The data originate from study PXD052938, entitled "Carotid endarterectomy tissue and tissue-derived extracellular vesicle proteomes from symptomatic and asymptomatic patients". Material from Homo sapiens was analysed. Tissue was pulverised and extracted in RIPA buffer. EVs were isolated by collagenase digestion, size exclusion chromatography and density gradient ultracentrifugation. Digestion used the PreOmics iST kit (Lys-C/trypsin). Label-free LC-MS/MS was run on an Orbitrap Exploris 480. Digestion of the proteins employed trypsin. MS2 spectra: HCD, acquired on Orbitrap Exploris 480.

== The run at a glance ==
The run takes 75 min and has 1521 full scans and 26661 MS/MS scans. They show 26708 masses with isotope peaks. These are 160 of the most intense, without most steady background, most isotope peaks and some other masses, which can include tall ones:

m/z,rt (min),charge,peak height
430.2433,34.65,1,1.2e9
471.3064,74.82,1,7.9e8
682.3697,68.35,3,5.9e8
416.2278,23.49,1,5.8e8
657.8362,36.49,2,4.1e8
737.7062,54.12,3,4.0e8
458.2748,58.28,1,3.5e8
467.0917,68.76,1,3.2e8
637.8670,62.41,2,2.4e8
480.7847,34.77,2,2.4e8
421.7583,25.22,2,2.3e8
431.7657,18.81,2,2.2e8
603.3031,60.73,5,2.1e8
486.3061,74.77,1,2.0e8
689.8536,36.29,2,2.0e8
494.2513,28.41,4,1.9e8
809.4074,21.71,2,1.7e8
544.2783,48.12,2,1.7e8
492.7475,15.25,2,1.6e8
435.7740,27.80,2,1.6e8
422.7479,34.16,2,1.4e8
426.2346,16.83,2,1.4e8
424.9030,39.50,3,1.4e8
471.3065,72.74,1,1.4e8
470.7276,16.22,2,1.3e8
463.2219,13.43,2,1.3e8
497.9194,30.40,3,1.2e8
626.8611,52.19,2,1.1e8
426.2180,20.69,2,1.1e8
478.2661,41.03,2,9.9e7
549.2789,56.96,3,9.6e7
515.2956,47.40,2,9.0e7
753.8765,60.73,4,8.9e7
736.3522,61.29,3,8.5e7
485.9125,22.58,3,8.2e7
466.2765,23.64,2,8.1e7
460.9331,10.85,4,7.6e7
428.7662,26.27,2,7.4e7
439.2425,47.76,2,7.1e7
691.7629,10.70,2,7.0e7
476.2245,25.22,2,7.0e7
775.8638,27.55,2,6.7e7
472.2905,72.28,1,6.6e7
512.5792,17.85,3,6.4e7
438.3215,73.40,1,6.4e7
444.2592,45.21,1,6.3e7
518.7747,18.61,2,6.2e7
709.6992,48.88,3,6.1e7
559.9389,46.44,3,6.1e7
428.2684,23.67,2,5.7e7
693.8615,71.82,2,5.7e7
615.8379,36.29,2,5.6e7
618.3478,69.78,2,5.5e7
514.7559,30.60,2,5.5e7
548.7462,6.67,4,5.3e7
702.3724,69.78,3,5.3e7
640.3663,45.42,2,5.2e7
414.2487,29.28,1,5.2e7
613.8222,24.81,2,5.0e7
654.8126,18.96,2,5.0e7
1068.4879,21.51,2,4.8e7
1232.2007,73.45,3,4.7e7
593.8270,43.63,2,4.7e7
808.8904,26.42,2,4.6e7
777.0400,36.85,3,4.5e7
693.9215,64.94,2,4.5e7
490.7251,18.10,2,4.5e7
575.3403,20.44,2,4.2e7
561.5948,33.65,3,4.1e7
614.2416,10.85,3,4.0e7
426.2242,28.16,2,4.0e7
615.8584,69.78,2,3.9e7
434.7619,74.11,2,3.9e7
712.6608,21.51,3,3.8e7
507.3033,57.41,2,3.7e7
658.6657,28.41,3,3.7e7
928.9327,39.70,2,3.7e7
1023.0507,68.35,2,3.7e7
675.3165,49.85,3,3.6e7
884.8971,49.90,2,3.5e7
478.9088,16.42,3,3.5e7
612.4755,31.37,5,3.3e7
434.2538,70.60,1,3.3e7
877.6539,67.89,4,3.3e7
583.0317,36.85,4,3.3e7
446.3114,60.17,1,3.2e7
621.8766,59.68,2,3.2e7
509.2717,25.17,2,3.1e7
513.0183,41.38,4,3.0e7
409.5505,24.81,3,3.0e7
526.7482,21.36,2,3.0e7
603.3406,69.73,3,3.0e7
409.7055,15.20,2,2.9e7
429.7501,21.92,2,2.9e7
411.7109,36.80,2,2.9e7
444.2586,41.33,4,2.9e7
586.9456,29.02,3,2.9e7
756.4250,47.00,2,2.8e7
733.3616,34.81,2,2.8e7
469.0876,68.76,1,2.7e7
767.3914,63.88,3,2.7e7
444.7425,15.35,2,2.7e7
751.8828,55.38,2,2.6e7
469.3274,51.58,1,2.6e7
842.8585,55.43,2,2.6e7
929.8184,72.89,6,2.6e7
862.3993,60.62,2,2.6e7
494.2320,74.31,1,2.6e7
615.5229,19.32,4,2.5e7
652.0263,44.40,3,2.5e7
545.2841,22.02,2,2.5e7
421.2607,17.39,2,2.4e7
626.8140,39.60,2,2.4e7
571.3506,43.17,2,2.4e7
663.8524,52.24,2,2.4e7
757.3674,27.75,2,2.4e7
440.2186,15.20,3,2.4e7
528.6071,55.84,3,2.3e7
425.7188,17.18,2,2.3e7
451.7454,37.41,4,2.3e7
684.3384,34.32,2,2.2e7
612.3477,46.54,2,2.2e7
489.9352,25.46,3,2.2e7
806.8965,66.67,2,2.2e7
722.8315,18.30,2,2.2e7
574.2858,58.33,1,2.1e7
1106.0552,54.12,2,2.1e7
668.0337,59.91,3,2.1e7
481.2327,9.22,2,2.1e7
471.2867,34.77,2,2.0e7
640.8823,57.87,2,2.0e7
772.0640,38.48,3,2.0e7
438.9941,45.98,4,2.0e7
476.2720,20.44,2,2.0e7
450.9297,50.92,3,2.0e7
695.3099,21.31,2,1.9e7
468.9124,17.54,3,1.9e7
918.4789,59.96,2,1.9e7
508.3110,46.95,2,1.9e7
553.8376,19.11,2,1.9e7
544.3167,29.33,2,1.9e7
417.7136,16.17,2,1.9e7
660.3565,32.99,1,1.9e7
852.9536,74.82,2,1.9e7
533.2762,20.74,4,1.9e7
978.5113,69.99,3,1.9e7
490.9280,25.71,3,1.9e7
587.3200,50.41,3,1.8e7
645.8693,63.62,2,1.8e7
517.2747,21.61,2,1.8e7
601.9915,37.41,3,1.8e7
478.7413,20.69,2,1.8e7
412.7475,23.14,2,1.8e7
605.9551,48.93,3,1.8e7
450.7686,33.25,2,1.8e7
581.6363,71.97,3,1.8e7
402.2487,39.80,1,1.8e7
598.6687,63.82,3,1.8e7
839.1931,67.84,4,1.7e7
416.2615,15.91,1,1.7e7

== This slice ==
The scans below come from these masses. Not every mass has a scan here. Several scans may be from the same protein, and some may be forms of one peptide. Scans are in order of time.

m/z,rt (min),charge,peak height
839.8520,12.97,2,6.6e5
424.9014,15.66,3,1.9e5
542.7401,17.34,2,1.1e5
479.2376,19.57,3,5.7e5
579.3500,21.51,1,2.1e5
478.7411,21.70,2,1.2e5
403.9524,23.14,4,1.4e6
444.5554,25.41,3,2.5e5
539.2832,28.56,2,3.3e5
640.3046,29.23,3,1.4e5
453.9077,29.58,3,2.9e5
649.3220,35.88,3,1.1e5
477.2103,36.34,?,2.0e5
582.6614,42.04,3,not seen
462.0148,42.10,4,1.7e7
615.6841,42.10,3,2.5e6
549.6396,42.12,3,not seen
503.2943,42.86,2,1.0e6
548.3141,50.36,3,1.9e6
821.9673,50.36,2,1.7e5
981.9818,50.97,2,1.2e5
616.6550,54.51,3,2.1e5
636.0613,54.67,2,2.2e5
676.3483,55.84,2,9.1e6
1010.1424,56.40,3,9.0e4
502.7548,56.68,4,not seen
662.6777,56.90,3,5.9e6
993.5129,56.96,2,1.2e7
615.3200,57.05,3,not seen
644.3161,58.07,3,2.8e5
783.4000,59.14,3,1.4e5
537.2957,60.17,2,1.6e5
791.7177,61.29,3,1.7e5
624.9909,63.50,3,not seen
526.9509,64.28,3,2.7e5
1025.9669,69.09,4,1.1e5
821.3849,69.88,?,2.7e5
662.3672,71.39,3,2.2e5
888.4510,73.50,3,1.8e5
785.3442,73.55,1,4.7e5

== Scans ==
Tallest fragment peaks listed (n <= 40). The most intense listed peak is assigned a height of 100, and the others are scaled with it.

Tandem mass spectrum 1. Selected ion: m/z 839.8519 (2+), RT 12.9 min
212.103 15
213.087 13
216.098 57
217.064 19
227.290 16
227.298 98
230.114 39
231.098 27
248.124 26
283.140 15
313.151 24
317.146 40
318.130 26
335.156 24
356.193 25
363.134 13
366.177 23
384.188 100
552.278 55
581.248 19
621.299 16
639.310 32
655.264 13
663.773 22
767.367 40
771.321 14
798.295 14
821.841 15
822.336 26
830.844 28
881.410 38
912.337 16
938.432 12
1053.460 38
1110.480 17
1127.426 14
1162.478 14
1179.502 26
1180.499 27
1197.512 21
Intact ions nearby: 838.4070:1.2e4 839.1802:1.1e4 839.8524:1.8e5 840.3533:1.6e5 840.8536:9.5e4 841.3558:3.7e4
Ions assigned: [(212.10, "int PN"), (216.10, "int NT"), (230.11, "y2-H2O"), (231.10, "y2-NH3"), (248.12, "y2"), (283.14, "b3"), (313.15, "int PNT"), (317.15, "y3-H2O"), (318.13, "y3-NH3"), (335.16, "y3"), (356.19, "a4"), (363.13, "int M(+15.99)SQ"), (366.18, "b4-H2O"), (384.19, "b4"), (552.28, "b6"), (621.30, "b7-H2O"), (639.31, "b7"), (767.37, "b9"), (798.30, "y8"), (830.84, "prec-H2O^2"), (881.41, "b10"), (912.34, "y9"), (938.43, "b11"), (1053.46, "b12"), (1110.48, "b13"), (1127.43, "y12"), (1179.50, "b14-H2O"), (1180.50, "b14-H2O iso1"), (1197.51, "b14")]
Peptide: APNTPASGANGDGSM(+15.99)SQT
Conf.: 0.99
Runners-up: -

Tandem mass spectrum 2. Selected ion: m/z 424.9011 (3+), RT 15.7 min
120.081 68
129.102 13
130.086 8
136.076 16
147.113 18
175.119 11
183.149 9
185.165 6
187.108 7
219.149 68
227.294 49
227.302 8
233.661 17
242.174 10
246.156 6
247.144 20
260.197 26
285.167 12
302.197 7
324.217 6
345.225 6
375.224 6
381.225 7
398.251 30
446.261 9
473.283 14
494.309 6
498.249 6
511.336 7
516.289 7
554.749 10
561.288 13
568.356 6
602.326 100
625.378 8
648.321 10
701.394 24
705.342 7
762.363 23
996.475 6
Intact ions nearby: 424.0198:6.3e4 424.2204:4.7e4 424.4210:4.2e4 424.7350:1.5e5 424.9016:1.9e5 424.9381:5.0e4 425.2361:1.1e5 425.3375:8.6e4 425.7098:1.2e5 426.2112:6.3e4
Ions assigned: [(129.10, "y1-H2O"), (130.09, "y1-NH3"), (147.11, "y1"), (260.20, "y2"), (285.17, "b2"), (375.22, "y3"), (381.23, "b3-NH3"), (398.25, "b3"), (446.26, "y4"), (494.31, "b4-NH3"), (498.25, "b10-H2O^2"), (511.34, "b4"), (561.29, "y5"), (568.36, "b5"), (625.38, "b6"), (648.32, "y6"), (705.34, "y7"), (762.36, "y8"), (996.48, "b10-NH3")]
Peptide: QRIIGGSDADIK
Conf.: 0.99
Runners-up: -
Probably mixed in: FVEQVAR, charge 2, m/z 424.73; its peaks: y1 175.12, y2 246.16, b2 247.14, y3 345.23, y4 473.28, y5 602.33, y6 701.39

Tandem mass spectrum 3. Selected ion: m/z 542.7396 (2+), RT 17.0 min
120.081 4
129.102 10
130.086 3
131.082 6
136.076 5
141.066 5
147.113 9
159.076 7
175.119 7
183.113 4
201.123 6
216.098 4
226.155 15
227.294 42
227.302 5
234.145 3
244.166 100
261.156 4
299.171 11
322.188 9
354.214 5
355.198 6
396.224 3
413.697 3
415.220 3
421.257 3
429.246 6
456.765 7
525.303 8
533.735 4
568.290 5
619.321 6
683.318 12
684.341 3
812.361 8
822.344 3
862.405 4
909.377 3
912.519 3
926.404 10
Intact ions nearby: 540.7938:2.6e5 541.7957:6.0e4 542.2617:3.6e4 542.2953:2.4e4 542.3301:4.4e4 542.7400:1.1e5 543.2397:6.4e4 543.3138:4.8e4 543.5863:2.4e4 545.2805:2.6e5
Ions assigned: [(120.08, "immonium F"), (131.08, "a2"), (141.07, "b2-H2O"), (159.08, "b2"), (175.12, "y1"), (322.19, "y2"), (421.26, "y3"), (533.74, "prec-H2O^2"), (568.29, "y4"), (619.32, "y5-CH4SO"), (683.32, "y5"), (812.36, "y6"), (862.41, "y7-CH4SO"), (909.38, "y7-NH3"), (926.40, "y7")]
Peptide: GTNEDM(+15.99)VFR
Conf.: 0.99
Runners-up: -

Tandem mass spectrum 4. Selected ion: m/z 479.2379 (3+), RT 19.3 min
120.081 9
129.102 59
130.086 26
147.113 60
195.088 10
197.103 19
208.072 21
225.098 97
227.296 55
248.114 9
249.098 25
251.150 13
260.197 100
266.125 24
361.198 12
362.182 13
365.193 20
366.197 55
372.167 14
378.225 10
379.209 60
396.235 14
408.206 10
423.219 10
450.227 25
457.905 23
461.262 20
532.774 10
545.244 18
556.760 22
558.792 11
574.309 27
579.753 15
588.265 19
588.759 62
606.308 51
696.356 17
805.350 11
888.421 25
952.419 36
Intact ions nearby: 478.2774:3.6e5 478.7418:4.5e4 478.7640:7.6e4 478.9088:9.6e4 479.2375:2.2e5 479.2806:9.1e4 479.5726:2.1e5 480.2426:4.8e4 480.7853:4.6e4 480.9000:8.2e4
Ions assigned: [(120.08, "immonium F"), (129.10, "y1-H2O"), (130.09, "y1-NH3"), (147.11, "y1"), (197.10, "a2"), (225.10, "b2"), (260.20, "y2"), (361.20, "int FGR"), (372.17, "b3"), (450.23, "y11^3"), (457.91, "prec-CH4SO^3"), (532.77, "y9^2"), (574.31, "y10-CH4SO^2"), (579.75, "b10-H2O^2"), (588.76, "b10^2"), (606.31, "y10^2")]
Peptide: SHFGRDLM(+15.99)TDLK
Conf.: 0.90
Runners-up: -

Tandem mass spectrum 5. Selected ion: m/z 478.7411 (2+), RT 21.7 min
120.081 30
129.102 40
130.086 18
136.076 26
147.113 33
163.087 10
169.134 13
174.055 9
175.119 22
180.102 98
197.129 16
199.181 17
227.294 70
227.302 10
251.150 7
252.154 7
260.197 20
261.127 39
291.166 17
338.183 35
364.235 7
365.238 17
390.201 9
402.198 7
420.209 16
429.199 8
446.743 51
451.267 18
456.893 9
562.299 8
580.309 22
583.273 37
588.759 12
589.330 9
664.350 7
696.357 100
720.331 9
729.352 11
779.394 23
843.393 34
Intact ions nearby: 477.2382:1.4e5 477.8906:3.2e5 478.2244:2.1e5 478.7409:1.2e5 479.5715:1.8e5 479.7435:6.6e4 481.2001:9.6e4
Ions assigned: [(129.10, "y1-H2O"), (130.09, "y1-NH3"), (136.08, "immonium Y"), (147.11, "y1"), (197.13, "b2-CH4SO"), (261.13, "b2"), (291.17, "y3"), (402.20, "y4-H2O"), (420.21, "y4"), (446.74, "prec-CH4SO^2"), (583.27, "y5"), (696.36, "y6"), (779.39, "y7-CH4SO"), (843.39, "y7")]
Peptide: LM(+15.99)IYEGSK
Conf.: 0.99
Runners-up: -

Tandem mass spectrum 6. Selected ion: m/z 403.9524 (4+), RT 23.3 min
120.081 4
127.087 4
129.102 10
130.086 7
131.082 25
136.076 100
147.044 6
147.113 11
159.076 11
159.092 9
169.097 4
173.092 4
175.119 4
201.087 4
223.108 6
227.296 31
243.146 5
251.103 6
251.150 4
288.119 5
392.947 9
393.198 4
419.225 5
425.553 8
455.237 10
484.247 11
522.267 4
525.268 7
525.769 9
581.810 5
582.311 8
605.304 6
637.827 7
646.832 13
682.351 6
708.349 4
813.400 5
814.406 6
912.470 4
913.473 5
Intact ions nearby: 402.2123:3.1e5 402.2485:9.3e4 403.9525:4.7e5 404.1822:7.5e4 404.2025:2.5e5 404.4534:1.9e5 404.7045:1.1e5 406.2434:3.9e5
Ions assigned: [(129.10, "y1-H2O"), (130.09, "y1-NH3"), (131.08, "int SA-CO"), (136.08, "immonium Y"), (147.11, "y1"), (159.08, "int SA"), (159.09, "immonium W"), (173.09, "int AE-CO"), (201.09, "int AE"), (223.11, "a2"), (251.10, "b2"), (251.15, "int LH"), (288.12, "int SAE"), (419.23, "y4"), (525.27, "y9^2"), (581.81, "y10^2"), (605.30, "y5"), (813.40, "y7"), (912.47, "y8")]
Peptide: YSAELHVAHWNSAK
Conf.: 0.99
Runners-up: -

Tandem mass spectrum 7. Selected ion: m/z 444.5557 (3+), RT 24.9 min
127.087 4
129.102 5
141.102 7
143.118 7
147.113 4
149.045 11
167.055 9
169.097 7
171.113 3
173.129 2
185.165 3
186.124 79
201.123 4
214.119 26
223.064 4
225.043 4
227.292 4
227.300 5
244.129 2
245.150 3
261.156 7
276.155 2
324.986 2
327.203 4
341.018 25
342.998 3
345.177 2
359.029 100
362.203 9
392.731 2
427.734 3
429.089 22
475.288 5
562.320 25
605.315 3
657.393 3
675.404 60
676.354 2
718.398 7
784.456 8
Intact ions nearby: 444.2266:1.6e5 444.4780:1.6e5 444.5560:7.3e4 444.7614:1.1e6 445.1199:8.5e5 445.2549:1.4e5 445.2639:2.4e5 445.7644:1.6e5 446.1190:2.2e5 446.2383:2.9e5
Ions assigned: [(129.10, "y1-H2O"), (147.11, "y1"), (475.29, "y4"), (562.32, "y5")]
Peptide: GHSSTTAQSSQLK
Conf.: 0.30
Runners-up: -

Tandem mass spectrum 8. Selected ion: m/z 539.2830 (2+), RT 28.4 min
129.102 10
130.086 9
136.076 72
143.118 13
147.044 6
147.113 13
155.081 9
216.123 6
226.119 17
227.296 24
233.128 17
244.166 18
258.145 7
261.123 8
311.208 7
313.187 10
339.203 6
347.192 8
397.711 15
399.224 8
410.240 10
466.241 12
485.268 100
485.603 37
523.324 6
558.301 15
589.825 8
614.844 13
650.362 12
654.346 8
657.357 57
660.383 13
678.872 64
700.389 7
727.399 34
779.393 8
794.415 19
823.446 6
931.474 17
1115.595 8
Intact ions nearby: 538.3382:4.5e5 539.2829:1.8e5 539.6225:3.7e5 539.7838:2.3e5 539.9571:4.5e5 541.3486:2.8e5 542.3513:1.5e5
Ions assigned: [(129.10, "y1-H2O"), (130.09, "y1-NH3"), (136.08, "immonium Y"), (143.12, "a2"), (147.11, "y1"), (244.17, "y2"), (779.39, "y7")]
Peptide: GIQSLYGDPK
Conf.: 0.90
Runners-up: -

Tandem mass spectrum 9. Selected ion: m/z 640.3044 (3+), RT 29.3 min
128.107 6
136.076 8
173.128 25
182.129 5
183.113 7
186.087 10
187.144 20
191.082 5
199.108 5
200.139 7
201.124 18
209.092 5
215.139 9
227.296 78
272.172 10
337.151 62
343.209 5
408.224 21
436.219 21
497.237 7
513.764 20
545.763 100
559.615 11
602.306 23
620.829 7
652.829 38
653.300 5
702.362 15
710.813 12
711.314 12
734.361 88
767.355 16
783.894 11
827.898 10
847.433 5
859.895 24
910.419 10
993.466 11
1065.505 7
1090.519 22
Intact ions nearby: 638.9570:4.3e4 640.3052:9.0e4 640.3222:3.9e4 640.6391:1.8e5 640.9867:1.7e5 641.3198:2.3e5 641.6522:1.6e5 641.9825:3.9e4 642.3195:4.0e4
Ions assigned: [(173.13, "a2"), (183.11, "b2-H2O"), (201.12, "b2"), (272.17, "y2"), (343.21, "y3"), (653.30, "y11^2"), (710.81, "y12^2"), (711.31, "y12^2 iso1"), (767.36, "y13^2"), (827.90, "y15-CH4SO^2"), (859.90, "y15^2"), (910.42, "y16^2")]
Peptide: VTGQLDTSTLEM(+15.99)M(+15.99)HAPR
Conf.: 0.90
Runners-up: -

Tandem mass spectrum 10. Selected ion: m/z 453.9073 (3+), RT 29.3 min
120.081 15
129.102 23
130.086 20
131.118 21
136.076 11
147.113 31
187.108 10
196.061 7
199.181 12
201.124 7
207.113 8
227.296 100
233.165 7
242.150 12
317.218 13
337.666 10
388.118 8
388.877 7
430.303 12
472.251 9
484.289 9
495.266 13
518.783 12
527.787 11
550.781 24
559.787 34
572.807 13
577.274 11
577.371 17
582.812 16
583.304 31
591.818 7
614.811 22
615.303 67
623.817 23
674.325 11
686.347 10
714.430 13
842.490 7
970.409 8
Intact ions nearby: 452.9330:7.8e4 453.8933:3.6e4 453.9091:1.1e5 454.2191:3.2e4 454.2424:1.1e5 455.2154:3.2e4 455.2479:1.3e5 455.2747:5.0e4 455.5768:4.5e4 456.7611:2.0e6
Ions assigned: [(120.08, "immonium F"), (129.10, "y1-H2O"), (130.09, "y1-NH3"), (147.11, "y1"), (242.15, "b2"), (317.22, "y3"), (430.30, "y4"), (495.27, "y8^2"), (527.79, "y9-CH4SO^2"), (550.78, "y9-H2O^2"), (559.79, "y9^2"), (577.37, "y5"), (591.82, "y10-CH4SO^2"), (614.81, "y10-H2O^2"), (615.30, "y10-NH3^2"), (623.82, "y10^2"), (714.43, "y6"), (842.49, "y7")]
Peptide: IQEM(+15.99)QHFLGLK
Conf.: 0.99
Runners-up: -

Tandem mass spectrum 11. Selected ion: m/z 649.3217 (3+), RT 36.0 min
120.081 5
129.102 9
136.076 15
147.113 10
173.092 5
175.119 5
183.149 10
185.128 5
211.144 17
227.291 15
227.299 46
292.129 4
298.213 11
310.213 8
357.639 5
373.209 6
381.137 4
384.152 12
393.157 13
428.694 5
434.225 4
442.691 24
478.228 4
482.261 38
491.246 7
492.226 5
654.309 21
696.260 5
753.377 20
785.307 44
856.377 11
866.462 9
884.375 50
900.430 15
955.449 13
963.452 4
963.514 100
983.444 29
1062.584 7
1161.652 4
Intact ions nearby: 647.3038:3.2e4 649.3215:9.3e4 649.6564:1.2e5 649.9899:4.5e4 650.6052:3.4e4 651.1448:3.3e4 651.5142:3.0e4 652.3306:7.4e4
Ions assigned: none made
Peptide: unassigned

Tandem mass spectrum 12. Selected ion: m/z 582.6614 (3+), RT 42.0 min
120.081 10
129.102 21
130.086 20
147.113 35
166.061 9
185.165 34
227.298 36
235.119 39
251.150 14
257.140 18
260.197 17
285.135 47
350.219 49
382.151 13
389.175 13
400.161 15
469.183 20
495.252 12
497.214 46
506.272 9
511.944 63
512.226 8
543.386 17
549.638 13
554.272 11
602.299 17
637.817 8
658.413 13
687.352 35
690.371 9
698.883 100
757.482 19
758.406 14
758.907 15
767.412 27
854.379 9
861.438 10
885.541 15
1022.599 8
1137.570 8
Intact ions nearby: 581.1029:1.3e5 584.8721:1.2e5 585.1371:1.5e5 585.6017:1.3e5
Ions assigned: [(129.10, "y1-H2O"), (130.09, "y1-NH3"), (147.11, "y1"), (185.17, "a2"), (235.12, "int HP"), (251.15, "int LH"), (260.20, "y2"), (350.22, "b3"), (495.25, "b8^2"), (511.94, "y13^3"), (512.23, "int HPNY"), (543.39, "y5"), (549.64, "y14^3"), (602.30, "b10^2"), (658.41, "y6"), (687.35, "b12^2"), (690.37, "y12-NH3^2"), (698.88, "y12^2"), (757.48, "y7"), (758.41, "y13-H2O^2"), (758.91, "y13-H2O^2 iso1"), (767.41, "y13^2"), (861.44, "b7"), (885.54, "y8"), (1022.60, "y9")]
Peptide: VLHPNYHQVDIGLIK
Conf.: 0.99
Runners-up: -

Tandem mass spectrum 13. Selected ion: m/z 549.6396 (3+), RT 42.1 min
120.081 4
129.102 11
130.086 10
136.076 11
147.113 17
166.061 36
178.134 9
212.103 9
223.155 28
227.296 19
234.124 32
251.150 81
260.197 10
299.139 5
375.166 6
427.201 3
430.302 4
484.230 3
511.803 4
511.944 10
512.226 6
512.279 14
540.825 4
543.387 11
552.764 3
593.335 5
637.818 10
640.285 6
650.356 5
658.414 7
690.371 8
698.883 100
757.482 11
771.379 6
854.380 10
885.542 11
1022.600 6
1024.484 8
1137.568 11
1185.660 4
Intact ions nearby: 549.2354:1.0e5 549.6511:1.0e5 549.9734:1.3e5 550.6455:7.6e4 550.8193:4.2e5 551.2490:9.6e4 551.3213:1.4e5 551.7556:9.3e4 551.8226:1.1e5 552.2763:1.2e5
Against scan 12, the neutral mass is about 99.07 Da lighter. Recurring here: scan 12's y2, y5, y6, y7, y8, y9, y12^2 and y13^3. Shifted by that mass, divided by the ion's charge: that scan's b3 to 251.15 (b2 here), b10^2 to 552.76 (b9^2 here), b12^2 to 637.82 (b11^2 here).
Ions assigned: [(129.10, "y1-H2O"), (130.09, "y1-NH3"), (136.08, "immonium Y"), (147.11, "y1"), (212.10, "int PN"), (223.16, "a2"), (251.15, "b2"), (260.20, "y2"), (375.17, "int PNY"), (430.30, "y4"), (511.80, "y9^2"), (511.94, "y13^3"), (512.23, "int HPNY"), (512.28, "y13^3 iso1"), (543.39, "y5"), (552.76, "b9^2"), (593.34, "y10^2"), (637.82, "b11^2"), (640.29, "int PNYHQ"), (650.36, "y11^2"), (658.41, "y6"), (690.37, "y12-NH3^2"), (698.88, "y12^2"), (757.48, "y7"), (885.54, "y8"), (1022.60, "y9"), (1185.66, "y10")]
Peptide: LHPNYHQVDIGLIK
Conf.: 0.99
Runners-up: -

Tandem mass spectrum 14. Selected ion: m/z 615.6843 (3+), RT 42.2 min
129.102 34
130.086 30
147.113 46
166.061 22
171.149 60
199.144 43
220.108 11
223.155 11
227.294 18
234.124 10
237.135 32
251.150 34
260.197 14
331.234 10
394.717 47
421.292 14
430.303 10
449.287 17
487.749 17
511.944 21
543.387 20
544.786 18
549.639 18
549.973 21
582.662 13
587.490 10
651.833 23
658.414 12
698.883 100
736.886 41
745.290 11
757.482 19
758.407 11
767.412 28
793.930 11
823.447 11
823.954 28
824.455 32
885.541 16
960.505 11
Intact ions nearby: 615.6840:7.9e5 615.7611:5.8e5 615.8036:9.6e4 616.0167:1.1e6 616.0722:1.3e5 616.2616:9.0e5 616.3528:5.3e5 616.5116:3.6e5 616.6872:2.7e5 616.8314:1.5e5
Against scan 12, this peptide measures about 99.07 Da heavier. Shared peaks include scan 12's y5, y6, y7, y8, y12^2, y13^2, y13^3 and y14^3. Moved by the same mass, divided by the ion's charge: that scan's b3 to 449.29 (b4 here), b7 to 960.51 (b8 here), b8^2 to 544.79 (b9^2 here), b10^2 to 651.83 (b11^2 here), b12^2 to 736.89 (b13^2 here).
Ions assigned: [(129.10, "y1-H2O"), (130.09, "y1-NH3"), (147.11, "y1"), (171.15, "a2"), (199.14, "b2"), (223.16, "int LH-CO"), (251.15, "int LH"), (260.20, "y2"), (421.29, "a4"), (430.30, "y4"), (449.29, "b4"), (511.94, "y13^3"), (543.39, "y5"), (544.79, "b9^2"), (549.64, "y14^3"), (549.97, "y14^3 iso1"), (582.66, "y15^3"), (651.83, "b11^2"), (658.41, "y6"), (698.88, "y12^2"), (736.89, "b13^2"), (757.48, "y7"), (758.41, "y13-H2O^2"), (767.41, "y13^2"), (823.45, "b7"), (823.95, "y14^2"), (824.46, "y14^2 iso1"), (885.54, "y8"), (960.51, "b8")]
Peptide: VVLHPNYHQVDIGLIK
Conf.: 0.99
Runners-up: -

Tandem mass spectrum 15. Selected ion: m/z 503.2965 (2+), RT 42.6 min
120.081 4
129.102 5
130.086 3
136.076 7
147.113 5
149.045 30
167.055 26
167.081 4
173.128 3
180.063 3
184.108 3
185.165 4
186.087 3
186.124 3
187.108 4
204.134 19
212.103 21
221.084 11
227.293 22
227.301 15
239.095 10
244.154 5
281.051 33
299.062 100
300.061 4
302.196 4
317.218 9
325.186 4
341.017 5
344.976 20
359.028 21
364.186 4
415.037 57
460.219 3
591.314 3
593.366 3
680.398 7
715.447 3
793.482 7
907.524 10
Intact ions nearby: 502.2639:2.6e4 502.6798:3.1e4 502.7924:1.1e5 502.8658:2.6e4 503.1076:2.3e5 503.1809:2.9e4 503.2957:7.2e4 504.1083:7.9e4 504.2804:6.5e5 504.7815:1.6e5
Ions assigned: [(129.10, "y1-H2O"), (130.09, "y1-NH3"), (136.08, "immonium Y"), (147.11, "y1"), (184.11, "a2"), (186.12, "y2-H2O"), (187.11, "y2-NH3"), (204.13, "y2"), (212.10, "b2"), (317.22, "y3"), (325.19, "b3"), (364.19, "int LSY"), (593.37, "y5"), (680.40, "y6"), (793.48, "y7"), (907.52, "y8")]
Peptide: PNLSYIIGK at M+1
Conf.: 0.90
Runners-up: -

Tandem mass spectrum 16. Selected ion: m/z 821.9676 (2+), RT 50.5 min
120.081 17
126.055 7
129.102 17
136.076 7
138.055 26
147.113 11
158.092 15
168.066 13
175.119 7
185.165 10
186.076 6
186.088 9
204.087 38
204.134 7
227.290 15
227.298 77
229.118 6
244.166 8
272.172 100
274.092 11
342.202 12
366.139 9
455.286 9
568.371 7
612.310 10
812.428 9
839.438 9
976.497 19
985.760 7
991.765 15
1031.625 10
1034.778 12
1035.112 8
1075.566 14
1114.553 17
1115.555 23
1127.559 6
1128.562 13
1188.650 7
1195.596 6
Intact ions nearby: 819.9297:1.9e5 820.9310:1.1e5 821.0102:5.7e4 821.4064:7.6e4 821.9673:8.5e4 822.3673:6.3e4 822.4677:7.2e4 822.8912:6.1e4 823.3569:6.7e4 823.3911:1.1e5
Ions assigned: [(158.09, "y1-NH3"), (175.12, "y1"), (229.12, "b2"), (272.17, "y2"), (342.20, "b3"), (455.29, "b4"), (568.37, "b5"), (612.31, "y5"), (839.44, "y7"), (976.50, "y8"), (1031.63, "b9"), (1075.57, "y9"), (1188.65, "y10")]
Peptide: EVLLLVHNLPQDPR
Conf.: 0.99
Runners-up: -

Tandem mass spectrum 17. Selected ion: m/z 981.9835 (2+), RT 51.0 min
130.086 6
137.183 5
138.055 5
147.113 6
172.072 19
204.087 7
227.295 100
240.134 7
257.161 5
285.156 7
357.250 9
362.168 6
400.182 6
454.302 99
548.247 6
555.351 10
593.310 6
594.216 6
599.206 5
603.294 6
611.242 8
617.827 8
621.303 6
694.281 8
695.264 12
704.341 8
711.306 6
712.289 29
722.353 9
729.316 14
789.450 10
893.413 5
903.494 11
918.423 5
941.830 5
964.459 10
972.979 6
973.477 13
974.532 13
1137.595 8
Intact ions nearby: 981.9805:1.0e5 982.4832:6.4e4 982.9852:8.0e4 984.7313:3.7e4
Ions assigned: [(130.09, "y1-NH3"), (147.11, "y1"), (172.07, "b2"), (257.16, "a3"), (285.16, "b3"), (357.25, "y3"), (400.18, "b4"), (454.30, "y4"), (555.35, "y5"), (611.24, "b6-NH3"), (617.83, "y11^2"), (711.31, "b7-H2O"), (712.29, "b7-NH3"), (729.32, "b7"), (789.45, "y7"), (903.49, "y8"), (972.98, "prec-H2O^2"), (973.48, "prec-NH3^2"), (974.53, "y9"), (1137.60, "y10")]
Peptide: GNIDNNTPYANSFTPPIK
Conf.: 0.99
Runners-up: -

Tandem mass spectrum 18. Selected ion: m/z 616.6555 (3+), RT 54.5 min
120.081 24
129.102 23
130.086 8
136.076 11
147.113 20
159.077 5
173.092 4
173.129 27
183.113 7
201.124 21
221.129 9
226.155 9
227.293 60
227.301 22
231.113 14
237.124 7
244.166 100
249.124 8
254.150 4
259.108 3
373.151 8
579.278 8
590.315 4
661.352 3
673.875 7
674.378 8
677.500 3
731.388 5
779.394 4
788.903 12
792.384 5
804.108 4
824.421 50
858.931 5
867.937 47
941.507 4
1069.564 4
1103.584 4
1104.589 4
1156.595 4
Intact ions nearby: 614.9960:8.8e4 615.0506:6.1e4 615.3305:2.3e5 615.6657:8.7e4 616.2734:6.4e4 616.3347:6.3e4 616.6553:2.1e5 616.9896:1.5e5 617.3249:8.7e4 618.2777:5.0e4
Relative to scan 8, the neutral mass is about 770.39 Da heavier. The peaks in common include scan 8's y1, y2 and y7.
Ions assigned: [(129.10, "y1-H2O"), (130.09, "y1-NH3"), (136.08, "immonium Y"), (147.11, "y1"), (159.08, "int SA"), (173.13, "a2"), (183.11, "b2-H2O"), (201.12, "b2"), (226.16, "y2-H2O"), (244.17, "y2"), (254.15, "b3-H2O"), (579.28, "y5"), (673.88, "y12^2"), (674.38, "y12^2 iso1"), (731.39, "y13^2"), (779.39, "y7"), (788.90, "y14^2"), (824.42, "y15^2"), (858.93, "y16-H2O^2"), (867.94, "y16^2"), (941.51, "b9"), (1069.56, "b10"), (1156.60, "b11")]
Peptide: LSADDIRGIQSLYGDPK
Conf.: 0.99
Runners-up: -

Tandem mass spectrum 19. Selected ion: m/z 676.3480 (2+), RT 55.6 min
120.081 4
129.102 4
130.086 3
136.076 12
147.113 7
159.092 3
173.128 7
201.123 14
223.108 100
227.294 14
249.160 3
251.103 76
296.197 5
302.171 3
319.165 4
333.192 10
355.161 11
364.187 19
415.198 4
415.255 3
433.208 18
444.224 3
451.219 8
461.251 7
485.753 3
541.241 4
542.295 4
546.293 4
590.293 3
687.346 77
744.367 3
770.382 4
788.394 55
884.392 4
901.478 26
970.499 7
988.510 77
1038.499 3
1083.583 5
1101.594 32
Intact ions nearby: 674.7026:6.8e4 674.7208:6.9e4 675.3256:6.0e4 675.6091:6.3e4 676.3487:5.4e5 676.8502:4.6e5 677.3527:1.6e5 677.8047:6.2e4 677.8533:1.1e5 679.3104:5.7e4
Ions assigned: [(129.10, "y1-H2O"), (130.09, "y1-NH3"), (136.08, "immonium Y"), (147.11, "y1"), (159.09, "immonium W"), (173.13, "int LS-CO"), (201.12, "int LS"), (223.11, "a2"), (251.10, "b2"), (302.17, "int SLT"), (333.19, "y2"), (355.16, "int PEQ"), (364.19, "b3"), (415.26, "int LSLT"), (433.21, "b4-H2O"), (444.22, "y3-NH3"), (451.22, "b4"), (461.25, "y3"), (485.75, "y8-H2O^2"), (541.24, "int PEQW"), (542.30, "y9-H2O^2"), (546.29, "b5-H2O"), (590.29, "y4"), (687.35, "y5"), (770.38, "y6-H2O"), (788.39, "y6"), (901.48, "y7"), (970.50, "y8-H2O"), (988.51, "y8"), (1083.58, "y9-H2O"), (1101.59, "y9")]
Peptide: SYLSLTPEQWK
Conf.: 0.99
Runners-up: -

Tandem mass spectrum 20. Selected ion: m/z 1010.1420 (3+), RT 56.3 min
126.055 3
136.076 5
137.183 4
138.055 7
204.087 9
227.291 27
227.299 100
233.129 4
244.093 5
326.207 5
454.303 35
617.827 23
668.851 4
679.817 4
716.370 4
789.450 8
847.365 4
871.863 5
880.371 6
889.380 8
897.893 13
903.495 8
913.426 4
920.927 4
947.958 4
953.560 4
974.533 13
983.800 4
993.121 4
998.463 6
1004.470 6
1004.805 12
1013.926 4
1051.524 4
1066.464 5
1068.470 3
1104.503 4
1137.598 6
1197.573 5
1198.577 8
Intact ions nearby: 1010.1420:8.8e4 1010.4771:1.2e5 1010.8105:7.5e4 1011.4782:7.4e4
Relative to scan 17, this peptide measures about 1065.45 Da heavier. Shared peaks include scan 17's y4, y7, y8, y9, y10 and y11^2.
Ions assigned: [(136.08, "immonium Y"), (454.30, "y4"), (617.83, "y11^2"), (716.37, "y13-H2O^2"), (789.45, "y7"), (847.37, "b15^2"), (889.38, "b16-NH3^2"), (897.89, "b16^2"), (903.50, "y8"), (974.53, "y9"), (1004.47, "prec-NH3^3"), (1004.81, "prec-NH3^3 iso1"), (1051.52, "y19-NH3^2"), (1066.46, "b9"), (1137.60, "y10")]
Peptide: GTNEDM(+15.99)VFRGNIDNNTPYANSFTPPIK
Conf.: 0.90
Runners-up: -

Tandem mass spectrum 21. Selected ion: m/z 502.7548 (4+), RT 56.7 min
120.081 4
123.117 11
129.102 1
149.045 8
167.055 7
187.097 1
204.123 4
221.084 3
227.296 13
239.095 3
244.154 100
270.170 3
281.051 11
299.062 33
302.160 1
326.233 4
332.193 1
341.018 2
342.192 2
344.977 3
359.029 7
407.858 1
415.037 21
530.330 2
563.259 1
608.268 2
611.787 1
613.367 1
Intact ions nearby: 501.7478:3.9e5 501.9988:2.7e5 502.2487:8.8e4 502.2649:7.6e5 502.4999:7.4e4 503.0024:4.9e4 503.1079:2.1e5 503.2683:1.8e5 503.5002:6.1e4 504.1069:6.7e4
Ions assigned: none made
Peptide: no peptide assigned

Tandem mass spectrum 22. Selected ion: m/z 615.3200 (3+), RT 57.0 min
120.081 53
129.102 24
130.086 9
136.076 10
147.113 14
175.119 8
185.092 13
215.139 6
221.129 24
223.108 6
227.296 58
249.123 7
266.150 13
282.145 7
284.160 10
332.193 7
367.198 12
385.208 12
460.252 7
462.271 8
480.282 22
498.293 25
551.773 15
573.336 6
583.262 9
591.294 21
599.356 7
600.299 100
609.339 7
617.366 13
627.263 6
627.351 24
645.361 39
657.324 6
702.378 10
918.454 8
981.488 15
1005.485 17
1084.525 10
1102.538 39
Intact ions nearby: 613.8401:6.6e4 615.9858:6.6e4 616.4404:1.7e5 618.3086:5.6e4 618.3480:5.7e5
Ions assigned: [(120.08, "immonium F"), (129.10, "y1-H2O"), (130.09, "y1-NH3"), (147.11, "y1"), (185.09, "b2"), (215.14, "int TL"), (266.15, "b3-H2O"), (282.15, "int PPS"), (284.16, "b3"), (332.19, "y3"), (367.20, "b4-H2O"), (385.21, "b4"), (460.25, "y4"), (480.28, "b5-H2O"), (498.29, "b5"), (551.77, "y10^2"), (573.34, "y5"), (591.29, "y11-H2O^2"), (600.30, "y11^2"), (617.37, "a6"), (627.26, "int PPSSEE"), (627.35, "b6-H2O"), (645.36, "b6"), (702.38, "y6"), (918.45, "y8"), (1005.49, "y9"), (1084.53, "y10-H2O"), (1102.54, "y10")]
Peptide: PSVTLFPPSSEELQANK
Conf.: 0.99
Runners-up: -

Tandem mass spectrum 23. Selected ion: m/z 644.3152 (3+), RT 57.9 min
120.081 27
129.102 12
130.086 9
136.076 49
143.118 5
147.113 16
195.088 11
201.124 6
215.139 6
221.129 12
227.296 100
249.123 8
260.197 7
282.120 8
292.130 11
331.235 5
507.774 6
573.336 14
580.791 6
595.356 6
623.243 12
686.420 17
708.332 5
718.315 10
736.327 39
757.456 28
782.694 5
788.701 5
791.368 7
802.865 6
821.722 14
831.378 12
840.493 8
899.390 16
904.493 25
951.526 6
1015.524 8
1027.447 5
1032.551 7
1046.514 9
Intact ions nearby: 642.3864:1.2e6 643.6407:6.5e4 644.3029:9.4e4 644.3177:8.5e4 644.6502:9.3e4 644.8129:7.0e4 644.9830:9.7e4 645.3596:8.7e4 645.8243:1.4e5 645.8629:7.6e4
Ions assigned: [(129.10, "y1-H2O"), (130.09, "y1-NH3"), (136.08, "immonium Y"), (147.11, "y1"), (195.09, "b2"), (260.20, "y2"), (282.12, "b3"), (292.13, "int YQ"), (331.24, "y3"), (573.34, "y5"), (623.24, "b6"), (686.42, "y6"), (708.33, "a7"), (718.32, "b7-H2O"), (736.33, "b7"), (757.46, "y7"), (840.49, "y8-CH4SO"), (899.39, "b8"), (904.49, "y8"), (1015.52, "y9-NH3"), (1027.45, "b9"), (1032.55, "y9")]
Peptide: GHSPEDIYQM(+15.99)ALNQALK
Conf.: 0.99
Runners-up: -

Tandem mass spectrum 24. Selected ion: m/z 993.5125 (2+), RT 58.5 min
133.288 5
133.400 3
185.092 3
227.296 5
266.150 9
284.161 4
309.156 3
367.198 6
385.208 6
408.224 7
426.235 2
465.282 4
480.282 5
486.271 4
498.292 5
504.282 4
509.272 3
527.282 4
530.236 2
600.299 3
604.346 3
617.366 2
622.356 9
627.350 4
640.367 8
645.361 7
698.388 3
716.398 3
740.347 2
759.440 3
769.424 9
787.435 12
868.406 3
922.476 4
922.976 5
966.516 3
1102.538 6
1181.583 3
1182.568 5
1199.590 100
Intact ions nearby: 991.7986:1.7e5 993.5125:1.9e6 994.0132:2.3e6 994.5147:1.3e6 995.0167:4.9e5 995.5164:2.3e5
Against scan 22, this peptide measures about 142.07 Da heavier. The peaks in common include that scan's y10 and y11^2. Shifted by that mass: that scan's b3 to 426.24 (b5 here), b4 to 527.28 (b6 here), b5 to 640.37 (b7 here), b6 to 787.44 (b8 here).
Ions assigned: [(185.09, "int PS"), (266.15, "int PSV-H2O"), (284.16, "int PSV"), (309.16, "b4-H2O"), (385.21, "int PSVT"), (408.22, "b5-H2O"), (426.24, "b5"), (498.29, "int PSVTL"), (509.27, "b6-H2O"), (527.28, "b6"), (600.30, "y11^2"), (622.36, "b7-H2O"), (640.37, "b7"), (645.36, "int PSVTLF"), (759.44, "a8"), (769.42, "b8-H2O"), (787.44, "b8"), (922.48, "y17^2"), (922.98, "y17^2 iso1"), (1102.54, "y10"), (1181.58, "y11-H2O"), (1182.57, "y11-NH3"), (1199.59, "y11")]
Peptide: AAPSVTLFPPSSEELQANK
Conf.: 0.90
Runners-up: -

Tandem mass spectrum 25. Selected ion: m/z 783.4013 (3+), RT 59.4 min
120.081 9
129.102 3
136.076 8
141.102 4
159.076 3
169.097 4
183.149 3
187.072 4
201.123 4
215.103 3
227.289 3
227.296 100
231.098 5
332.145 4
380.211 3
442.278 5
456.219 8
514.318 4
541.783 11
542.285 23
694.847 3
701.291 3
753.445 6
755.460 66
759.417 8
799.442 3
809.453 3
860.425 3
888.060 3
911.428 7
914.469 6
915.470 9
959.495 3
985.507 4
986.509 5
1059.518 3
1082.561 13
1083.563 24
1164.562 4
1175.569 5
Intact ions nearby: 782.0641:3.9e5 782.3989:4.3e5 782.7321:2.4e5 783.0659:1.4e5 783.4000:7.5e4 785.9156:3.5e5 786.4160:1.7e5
Ions assigned: [(120.08, "immonium F"), (136.08, "immonium Y"), (380.21, "y7^2"), (442.28, "y4"), (694.85, "y13^2"), (759.42, "y7"), (860.43, "b7"), (959.50, "b8"), (1059.52, "y10"), (1175.57, "b10")]
Peptide: RQLGFEEVSELQGDPGYPLGR at M+1
Conf.: 0.70
Runners-up: -

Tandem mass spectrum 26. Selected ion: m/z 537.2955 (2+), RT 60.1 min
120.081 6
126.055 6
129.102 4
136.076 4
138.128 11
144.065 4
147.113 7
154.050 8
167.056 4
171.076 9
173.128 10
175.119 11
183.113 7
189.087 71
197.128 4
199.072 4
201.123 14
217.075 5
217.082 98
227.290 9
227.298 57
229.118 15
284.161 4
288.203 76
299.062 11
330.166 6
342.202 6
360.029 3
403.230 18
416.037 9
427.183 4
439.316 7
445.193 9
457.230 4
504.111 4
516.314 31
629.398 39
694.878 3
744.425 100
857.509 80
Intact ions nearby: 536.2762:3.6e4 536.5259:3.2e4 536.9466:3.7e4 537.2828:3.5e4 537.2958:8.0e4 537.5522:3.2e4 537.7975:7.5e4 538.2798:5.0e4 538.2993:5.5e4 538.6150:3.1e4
Ions assigned: [(175.12, "y1"), (189.09, "a2"), (199.07, "b2-H2O"), (201.12, "int ID-CO"), (217.08, "b2"), (229.12, "int ID"), (288.20, "y2"), (330.17, "b3"), (342.20, "int IDL"), (403.23, "y3"), (427.18, "b4-H2O"), (445.19, "b4"), (457.23, "int DLLD"), (516.31, "y4"), (629.40, "y5"), (744.43, "y6"), (857.51, "y7")]
Peptide: SEIDLLDIR
Conf.: 0.99
Runners-up: -

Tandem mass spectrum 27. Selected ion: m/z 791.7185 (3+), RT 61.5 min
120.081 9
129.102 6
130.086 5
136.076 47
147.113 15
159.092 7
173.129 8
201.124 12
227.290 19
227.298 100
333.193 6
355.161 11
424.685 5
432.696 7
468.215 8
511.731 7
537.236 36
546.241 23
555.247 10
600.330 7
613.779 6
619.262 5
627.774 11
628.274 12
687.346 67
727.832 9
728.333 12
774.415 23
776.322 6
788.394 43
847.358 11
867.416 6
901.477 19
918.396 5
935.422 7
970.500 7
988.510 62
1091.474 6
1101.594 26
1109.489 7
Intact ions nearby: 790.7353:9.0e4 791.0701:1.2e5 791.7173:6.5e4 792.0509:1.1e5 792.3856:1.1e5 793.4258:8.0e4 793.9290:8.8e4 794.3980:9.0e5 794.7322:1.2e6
Against scan 19, this peptide measures about 1021.45 Da heavier. The peaks in common include that scan's y1, y2, y5, y6, y7, y8 and y9.
Ions assigned: [(129.10, "y1-H2O"), (130.09, "y1-NH3"), (136.08, "immonium Y"), (147.11, "y1"), (159.09, "immonium W"), (173.13, "int LS-CO"), (201.12, "int LS"), (333.19, "y2"), (355.16, "int PEQ"), (432.70, "b7^2"), (468.22, "b8^2"), (511.73, "b9^2"), (546.24, "b10-H2O^2"), (555.25, "b10^2"), (627.77, "b11-H2O^2"), (628.27, "b11-H2O^2 iso1"), (687.35, "y5"), (727.83, "b13-H2O^2"), (728.33, "b13-H2O^2 iso1"), (776.32, "b6-NH3"), (788.39, "y6"), (847.36, "b7-NH3"), (901.48, "y7"), (918.40, "b8-NH3"), (935.42, "b8"), (970.50, "y8-H2O"), (988.51, "y8"), (1091.47, "b10-H2O"), (1101.59, "y9"), (1109.49, "b10")]
Peptide: QSNNK(+58.01)YAASSYLSLTPEQWK
Conf.: 0.65
Runners-up: -

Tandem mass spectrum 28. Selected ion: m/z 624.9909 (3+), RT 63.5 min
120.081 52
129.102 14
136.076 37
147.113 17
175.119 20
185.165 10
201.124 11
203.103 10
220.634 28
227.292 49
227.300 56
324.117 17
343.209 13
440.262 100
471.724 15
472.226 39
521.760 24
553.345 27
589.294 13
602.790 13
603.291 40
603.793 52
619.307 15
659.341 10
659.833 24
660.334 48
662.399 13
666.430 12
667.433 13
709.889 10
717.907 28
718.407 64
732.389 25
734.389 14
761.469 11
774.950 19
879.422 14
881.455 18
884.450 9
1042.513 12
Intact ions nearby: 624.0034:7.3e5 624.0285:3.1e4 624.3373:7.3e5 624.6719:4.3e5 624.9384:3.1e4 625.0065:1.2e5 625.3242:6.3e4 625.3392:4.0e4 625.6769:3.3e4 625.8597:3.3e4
Ions assigned: [(120.08, "immonium F"), (129.10, "y1-H2O"), (147.11, "y1"), (619.31, "y5"), (732.39, "y6"), (734.39, "b6"), (879.42, "y7"), (881.46, "b7")]
Peptide: FN(+0.98)KPFVFLM(+15.99)IEQNTK
Conf.: 0.85
Runners-up: -

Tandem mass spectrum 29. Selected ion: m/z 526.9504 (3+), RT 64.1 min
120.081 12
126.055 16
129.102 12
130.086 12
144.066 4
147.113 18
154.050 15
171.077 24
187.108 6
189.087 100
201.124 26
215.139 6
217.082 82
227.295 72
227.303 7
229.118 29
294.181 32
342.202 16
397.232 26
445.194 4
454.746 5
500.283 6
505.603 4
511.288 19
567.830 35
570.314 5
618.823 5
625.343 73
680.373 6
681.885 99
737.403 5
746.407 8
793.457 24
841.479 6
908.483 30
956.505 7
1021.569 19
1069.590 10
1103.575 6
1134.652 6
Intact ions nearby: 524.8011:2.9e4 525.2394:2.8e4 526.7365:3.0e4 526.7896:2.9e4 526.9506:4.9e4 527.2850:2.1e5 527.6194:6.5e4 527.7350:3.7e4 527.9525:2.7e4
Against scan 26, the neutral mass is about 505.25 Da heavier. Recurring here: that scan's b2 and b4. Moved by the same mass: scan 26's y1 to 680.37 (y5 here), y2 to 793.46 (y6 here), y3 to 908.48 (y7 here), y4 to 1021.57 (y8 here), y5 to 1134.65 (y9 here).
Ions assigned: [(120.08, "immonium F"), (129.10, "y1-H2O"), (130.09, "y1-NH3"), (147.11, "y1"), (189.09, "a2"), (201.12, "int ID-CO"), (217.08, "b2"), (229.12, "int ID"), (294.18, "y2"), (342.20, "int IDL"), (397.23, "y6^2"), (445.19, "b4"), (454.75, "y7^2"), (500.28, "int IRTE"), (511.29, "y8^2"), (567.83, "y9^2"), (625.34, "y10^2"), (680.37, "y5"), (681.89, "y11^2"), (737.40, "y12-H2O^2"), (746.41, "y12^2"), (793.46, "y6"), (908.48, "y7"), (1021.57, "y8"), (1134.65, "y9")]
Peptide: SEIDLLDIRTEFK
Conf.: 0.99
Runners-up: -

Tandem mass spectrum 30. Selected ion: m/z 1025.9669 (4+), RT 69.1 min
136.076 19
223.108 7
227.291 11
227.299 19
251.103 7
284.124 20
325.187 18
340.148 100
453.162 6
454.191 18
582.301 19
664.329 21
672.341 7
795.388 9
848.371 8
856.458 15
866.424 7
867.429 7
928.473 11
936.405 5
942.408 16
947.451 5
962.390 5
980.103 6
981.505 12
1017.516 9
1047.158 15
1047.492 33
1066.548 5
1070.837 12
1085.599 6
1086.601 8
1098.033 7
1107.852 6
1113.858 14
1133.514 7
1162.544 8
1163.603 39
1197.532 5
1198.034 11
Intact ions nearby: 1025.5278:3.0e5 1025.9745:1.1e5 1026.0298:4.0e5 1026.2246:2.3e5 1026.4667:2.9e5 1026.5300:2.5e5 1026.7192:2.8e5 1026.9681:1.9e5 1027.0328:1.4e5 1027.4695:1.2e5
Ions assigned: [(136.08, "immonium Y"), (223.11, "a2"), (251.10, "b2"), (453.16, "b4"), (672.34, "y11^2"), (867.43, "y7-NH3"), (947.45, "y22^3"), (962.39, "b8"), (981.51, "y8"), (1047.16, "y25^3"), (1047.49, "y25^3 iso1"), (1070.84, "y26^3"), (1098.03, "y18^2"), (1162.54, "y28^3")]
Peptide: YSSDYFQAPSDYRYYPYQSFQTPQHPSFLFQDK
Conf.: 0.90
Runners-up: -

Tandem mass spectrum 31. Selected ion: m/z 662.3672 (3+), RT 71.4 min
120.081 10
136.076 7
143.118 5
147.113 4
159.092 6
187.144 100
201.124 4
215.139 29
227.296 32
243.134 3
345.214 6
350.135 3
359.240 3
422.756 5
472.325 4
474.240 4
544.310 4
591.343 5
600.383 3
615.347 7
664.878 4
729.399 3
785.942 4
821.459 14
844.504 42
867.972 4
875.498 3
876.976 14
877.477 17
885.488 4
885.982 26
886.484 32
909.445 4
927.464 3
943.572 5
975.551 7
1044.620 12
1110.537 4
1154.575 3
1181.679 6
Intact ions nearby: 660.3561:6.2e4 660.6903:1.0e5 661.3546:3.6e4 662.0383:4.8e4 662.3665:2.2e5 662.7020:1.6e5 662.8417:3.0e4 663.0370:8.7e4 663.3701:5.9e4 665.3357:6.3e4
Ions assigned: [(120.08, "immonium F"), (187.14, "a2"), (201.12, "int TV"), (215.14, "b2"), (243.13, "int LQ(+0.98)"), (359.24, "y3"), (422.76, "y7^2"), (472.33, "y4"), (591.34, "y10^2"), (600.38, "y5"), (664.88, "y11^2"), (729.40, "y12^2"), (785.94, "y13^2"), (821.46, "y14^2"), (844.50, "y7"), (876.98, "y15-H2O^2"), (877.48, "y15-H2O^2 iso1"), (885.98, "y15^2"), (886.48, "y15^2 iso1"), (943.57, "y8"), (1044.62, "y9"), (1181.68, "y10")]
Peptide: TLQ(+0.98)ALEFHTVPFQLLAR
Conf.: 0.98
Runners-up: -

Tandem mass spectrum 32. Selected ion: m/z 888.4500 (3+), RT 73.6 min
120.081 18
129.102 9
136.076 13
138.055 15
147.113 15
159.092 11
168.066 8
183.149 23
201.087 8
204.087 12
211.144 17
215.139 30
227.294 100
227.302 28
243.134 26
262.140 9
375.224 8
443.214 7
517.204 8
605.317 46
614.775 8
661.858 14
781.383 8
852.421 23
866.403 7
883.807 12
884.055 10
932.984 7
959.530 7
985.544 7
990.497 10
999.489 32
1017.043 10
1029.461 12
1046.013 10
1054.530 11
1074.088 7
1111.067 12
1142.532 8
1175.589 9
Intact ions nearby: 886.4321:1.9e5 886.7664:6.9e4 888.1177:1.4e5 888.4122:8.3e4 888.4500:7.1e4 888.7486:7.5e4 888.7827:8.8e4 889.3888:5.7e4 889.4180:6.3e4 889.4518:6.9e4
Ions assigned: [(120.08, "immonium F"), (129.10, "y1-H2O"), (136.08, "immonium Y"), (147.11, "y1"), (159.09, "immonium W"), (605.32, "y11^2"), (661.86, "y12^2"), (781.38, "b8"), (852.42, "y8"), (999.49, "y9"), (1054.53, "y19-NH3^2"), (1175.59, "y22-NH3^2")]
Peptide: QAPGQGLEWM(+15.99)GGIIPIFGTANYAQK
Conf.: 0.90
Runners-up: -

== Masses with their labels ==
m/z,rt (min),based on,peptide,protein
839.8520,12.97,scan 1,APNTPASGANGDGSM(+15.99)SQT,"Protease 1 (P15636) of Achromobacter lyticus, a contaminant"
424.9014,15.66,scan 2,QRIIGGSDADIK,C1S
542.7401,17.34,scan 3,GTNEDM(+15.99)VFR,EDIL3
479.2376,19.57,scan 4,SHFGRDLM(+15.99)TDLK,ANXA6
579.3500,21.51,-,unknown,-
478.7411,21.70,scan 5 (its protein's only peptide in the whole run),LM(+15.99)IYEGSK,IGLV2-23 (rests on one peptide)
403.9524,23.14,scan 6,YSAELHVAHWNSAK,CA1
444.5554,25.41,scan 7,GHSSTTAQSSQLK (only a guess),-
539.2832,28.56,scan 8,GIQSLYGDPK,MMP12
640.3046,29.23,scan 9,VTGQLDTSTLEM(+15.99)M(+15.99)HAPR,MMP12
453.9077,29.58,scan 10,IQEM(+15.99)QHFLGLK,MMP12
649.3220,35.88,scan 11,unknown,-
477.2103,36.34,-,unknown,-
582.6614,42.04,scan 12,VLHPNYHQVDIGLIK,HPR
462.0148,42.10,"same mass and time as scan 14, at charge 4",VVLHPNYHQVDIGLIK,HPR
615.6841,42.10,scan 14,VVLHPNYHQVDIGLIK,HPR
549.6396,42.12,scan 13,LHPNYHQVDIGLIK,HPR
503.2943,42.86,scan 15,PNLSYIIGK at M+1,C3
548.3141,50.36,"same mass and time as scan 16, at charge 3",EVLLLVHNLPQDPR,CEACAM8
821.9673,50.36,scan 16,EVLLLVHNLPQDPR,CEACAM8
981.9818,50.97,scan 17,GNIDNNTPYANSFTPPIK,EDIL3
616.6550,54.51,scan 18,LSADDIRGIQSLYGDPK,MMP12
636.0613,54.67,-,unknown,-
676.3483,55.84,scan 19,SYLSLTPEQWK,IGLC2 (or a close relative)
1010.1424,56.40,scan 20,GTNEDM(+15.99)VFRGNIDNNTPYANSFTPPIK,EDIL3
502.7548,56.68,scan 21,unknown,-
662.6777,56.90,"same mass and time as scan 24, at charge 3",AAPSVTLFPPSSEELQANK,IGLC2 (or a close relative)
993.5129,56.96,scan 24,AAPSVTLFPPSSEELQANK,IGLC2 (or a close relative)
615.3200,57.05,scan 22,PSVTLFPPSSEELQANK,IGLC2 (or a close relative)
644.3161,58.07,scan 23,GHSPEDIYQM(+15.99)ALNQALK,IL4I1
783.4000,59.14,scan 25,RQLGFEEVSELQGDPGYPLGR at M+1 (uncertain),"ITGAL, if the peptide is right"
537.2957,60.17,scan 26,SEIDLLDIR,ANXA3
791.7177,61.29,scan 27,QSNNK(+58.01)YAASSYLSLTPEQWK (uncertain),"IGLC2 (or a close relative), if the peptide is right"
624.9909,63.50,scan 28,FN(+0.98)KPFVFLM(+15.99)IEQNTK,SERPINA1
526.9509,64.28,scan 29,SEIDLLDIRTEFK,ANXA3
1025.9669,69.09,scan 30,YSSDYFQAPSDYRYYPYQSFQTPQHPSFLFQDK,LGALS3BP
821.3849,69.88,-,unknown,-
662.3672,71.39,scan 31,TLQ(+0.98)ALEFHTVPFQLLAR,LGALS3BP
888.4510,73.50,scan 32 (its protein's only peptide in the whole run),QAPGQGLEWM(+15.99)GGIIPIFGTANYAQK,IGHV1-69D (or a close relative) (rests on one peptide)
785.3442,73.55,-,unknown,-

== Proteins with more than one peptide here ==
- Scans 3, 17 and 20: 3 peptides of EGF-like repeat and discoidin I-like domain-containing protein 3 (EDIL3, O43854). These scans cover residues 264-290 of its 480 residues.
- Scans 8, 9, 10 and 18: 4 peptides of Macrophage metalloelastase (MMP12, P39900). These scans cover residues 64-91 and 250-266 of its 470 residues.
- Scans 12, 13 and 14: 3 peptides of Haptoglobin-related protein (HPR, P00739). These scans cover residues 178-193 of its 348 residues.
- Scans 19, 22 and 24: 3 peptides of Immunoglobulin lambda constant 2 (IGLC2, P0DOY2). These scans cover residues 5-23 and 70-80 of its 106 residues. Each could also come from a close relative. Scan 27 may belong here too.
- Scans 26 and 29: 2 peptides of Annexin A3 (ANXA3, P12429). These scans cover residues 280-292 of its 323 residues.
- Scans 30 and 31: 2 peptides of Galectin-3-binding protein (LGALS3BP, Q08380). These scans cover residues 377-393 and 442-474 of its 585 residues.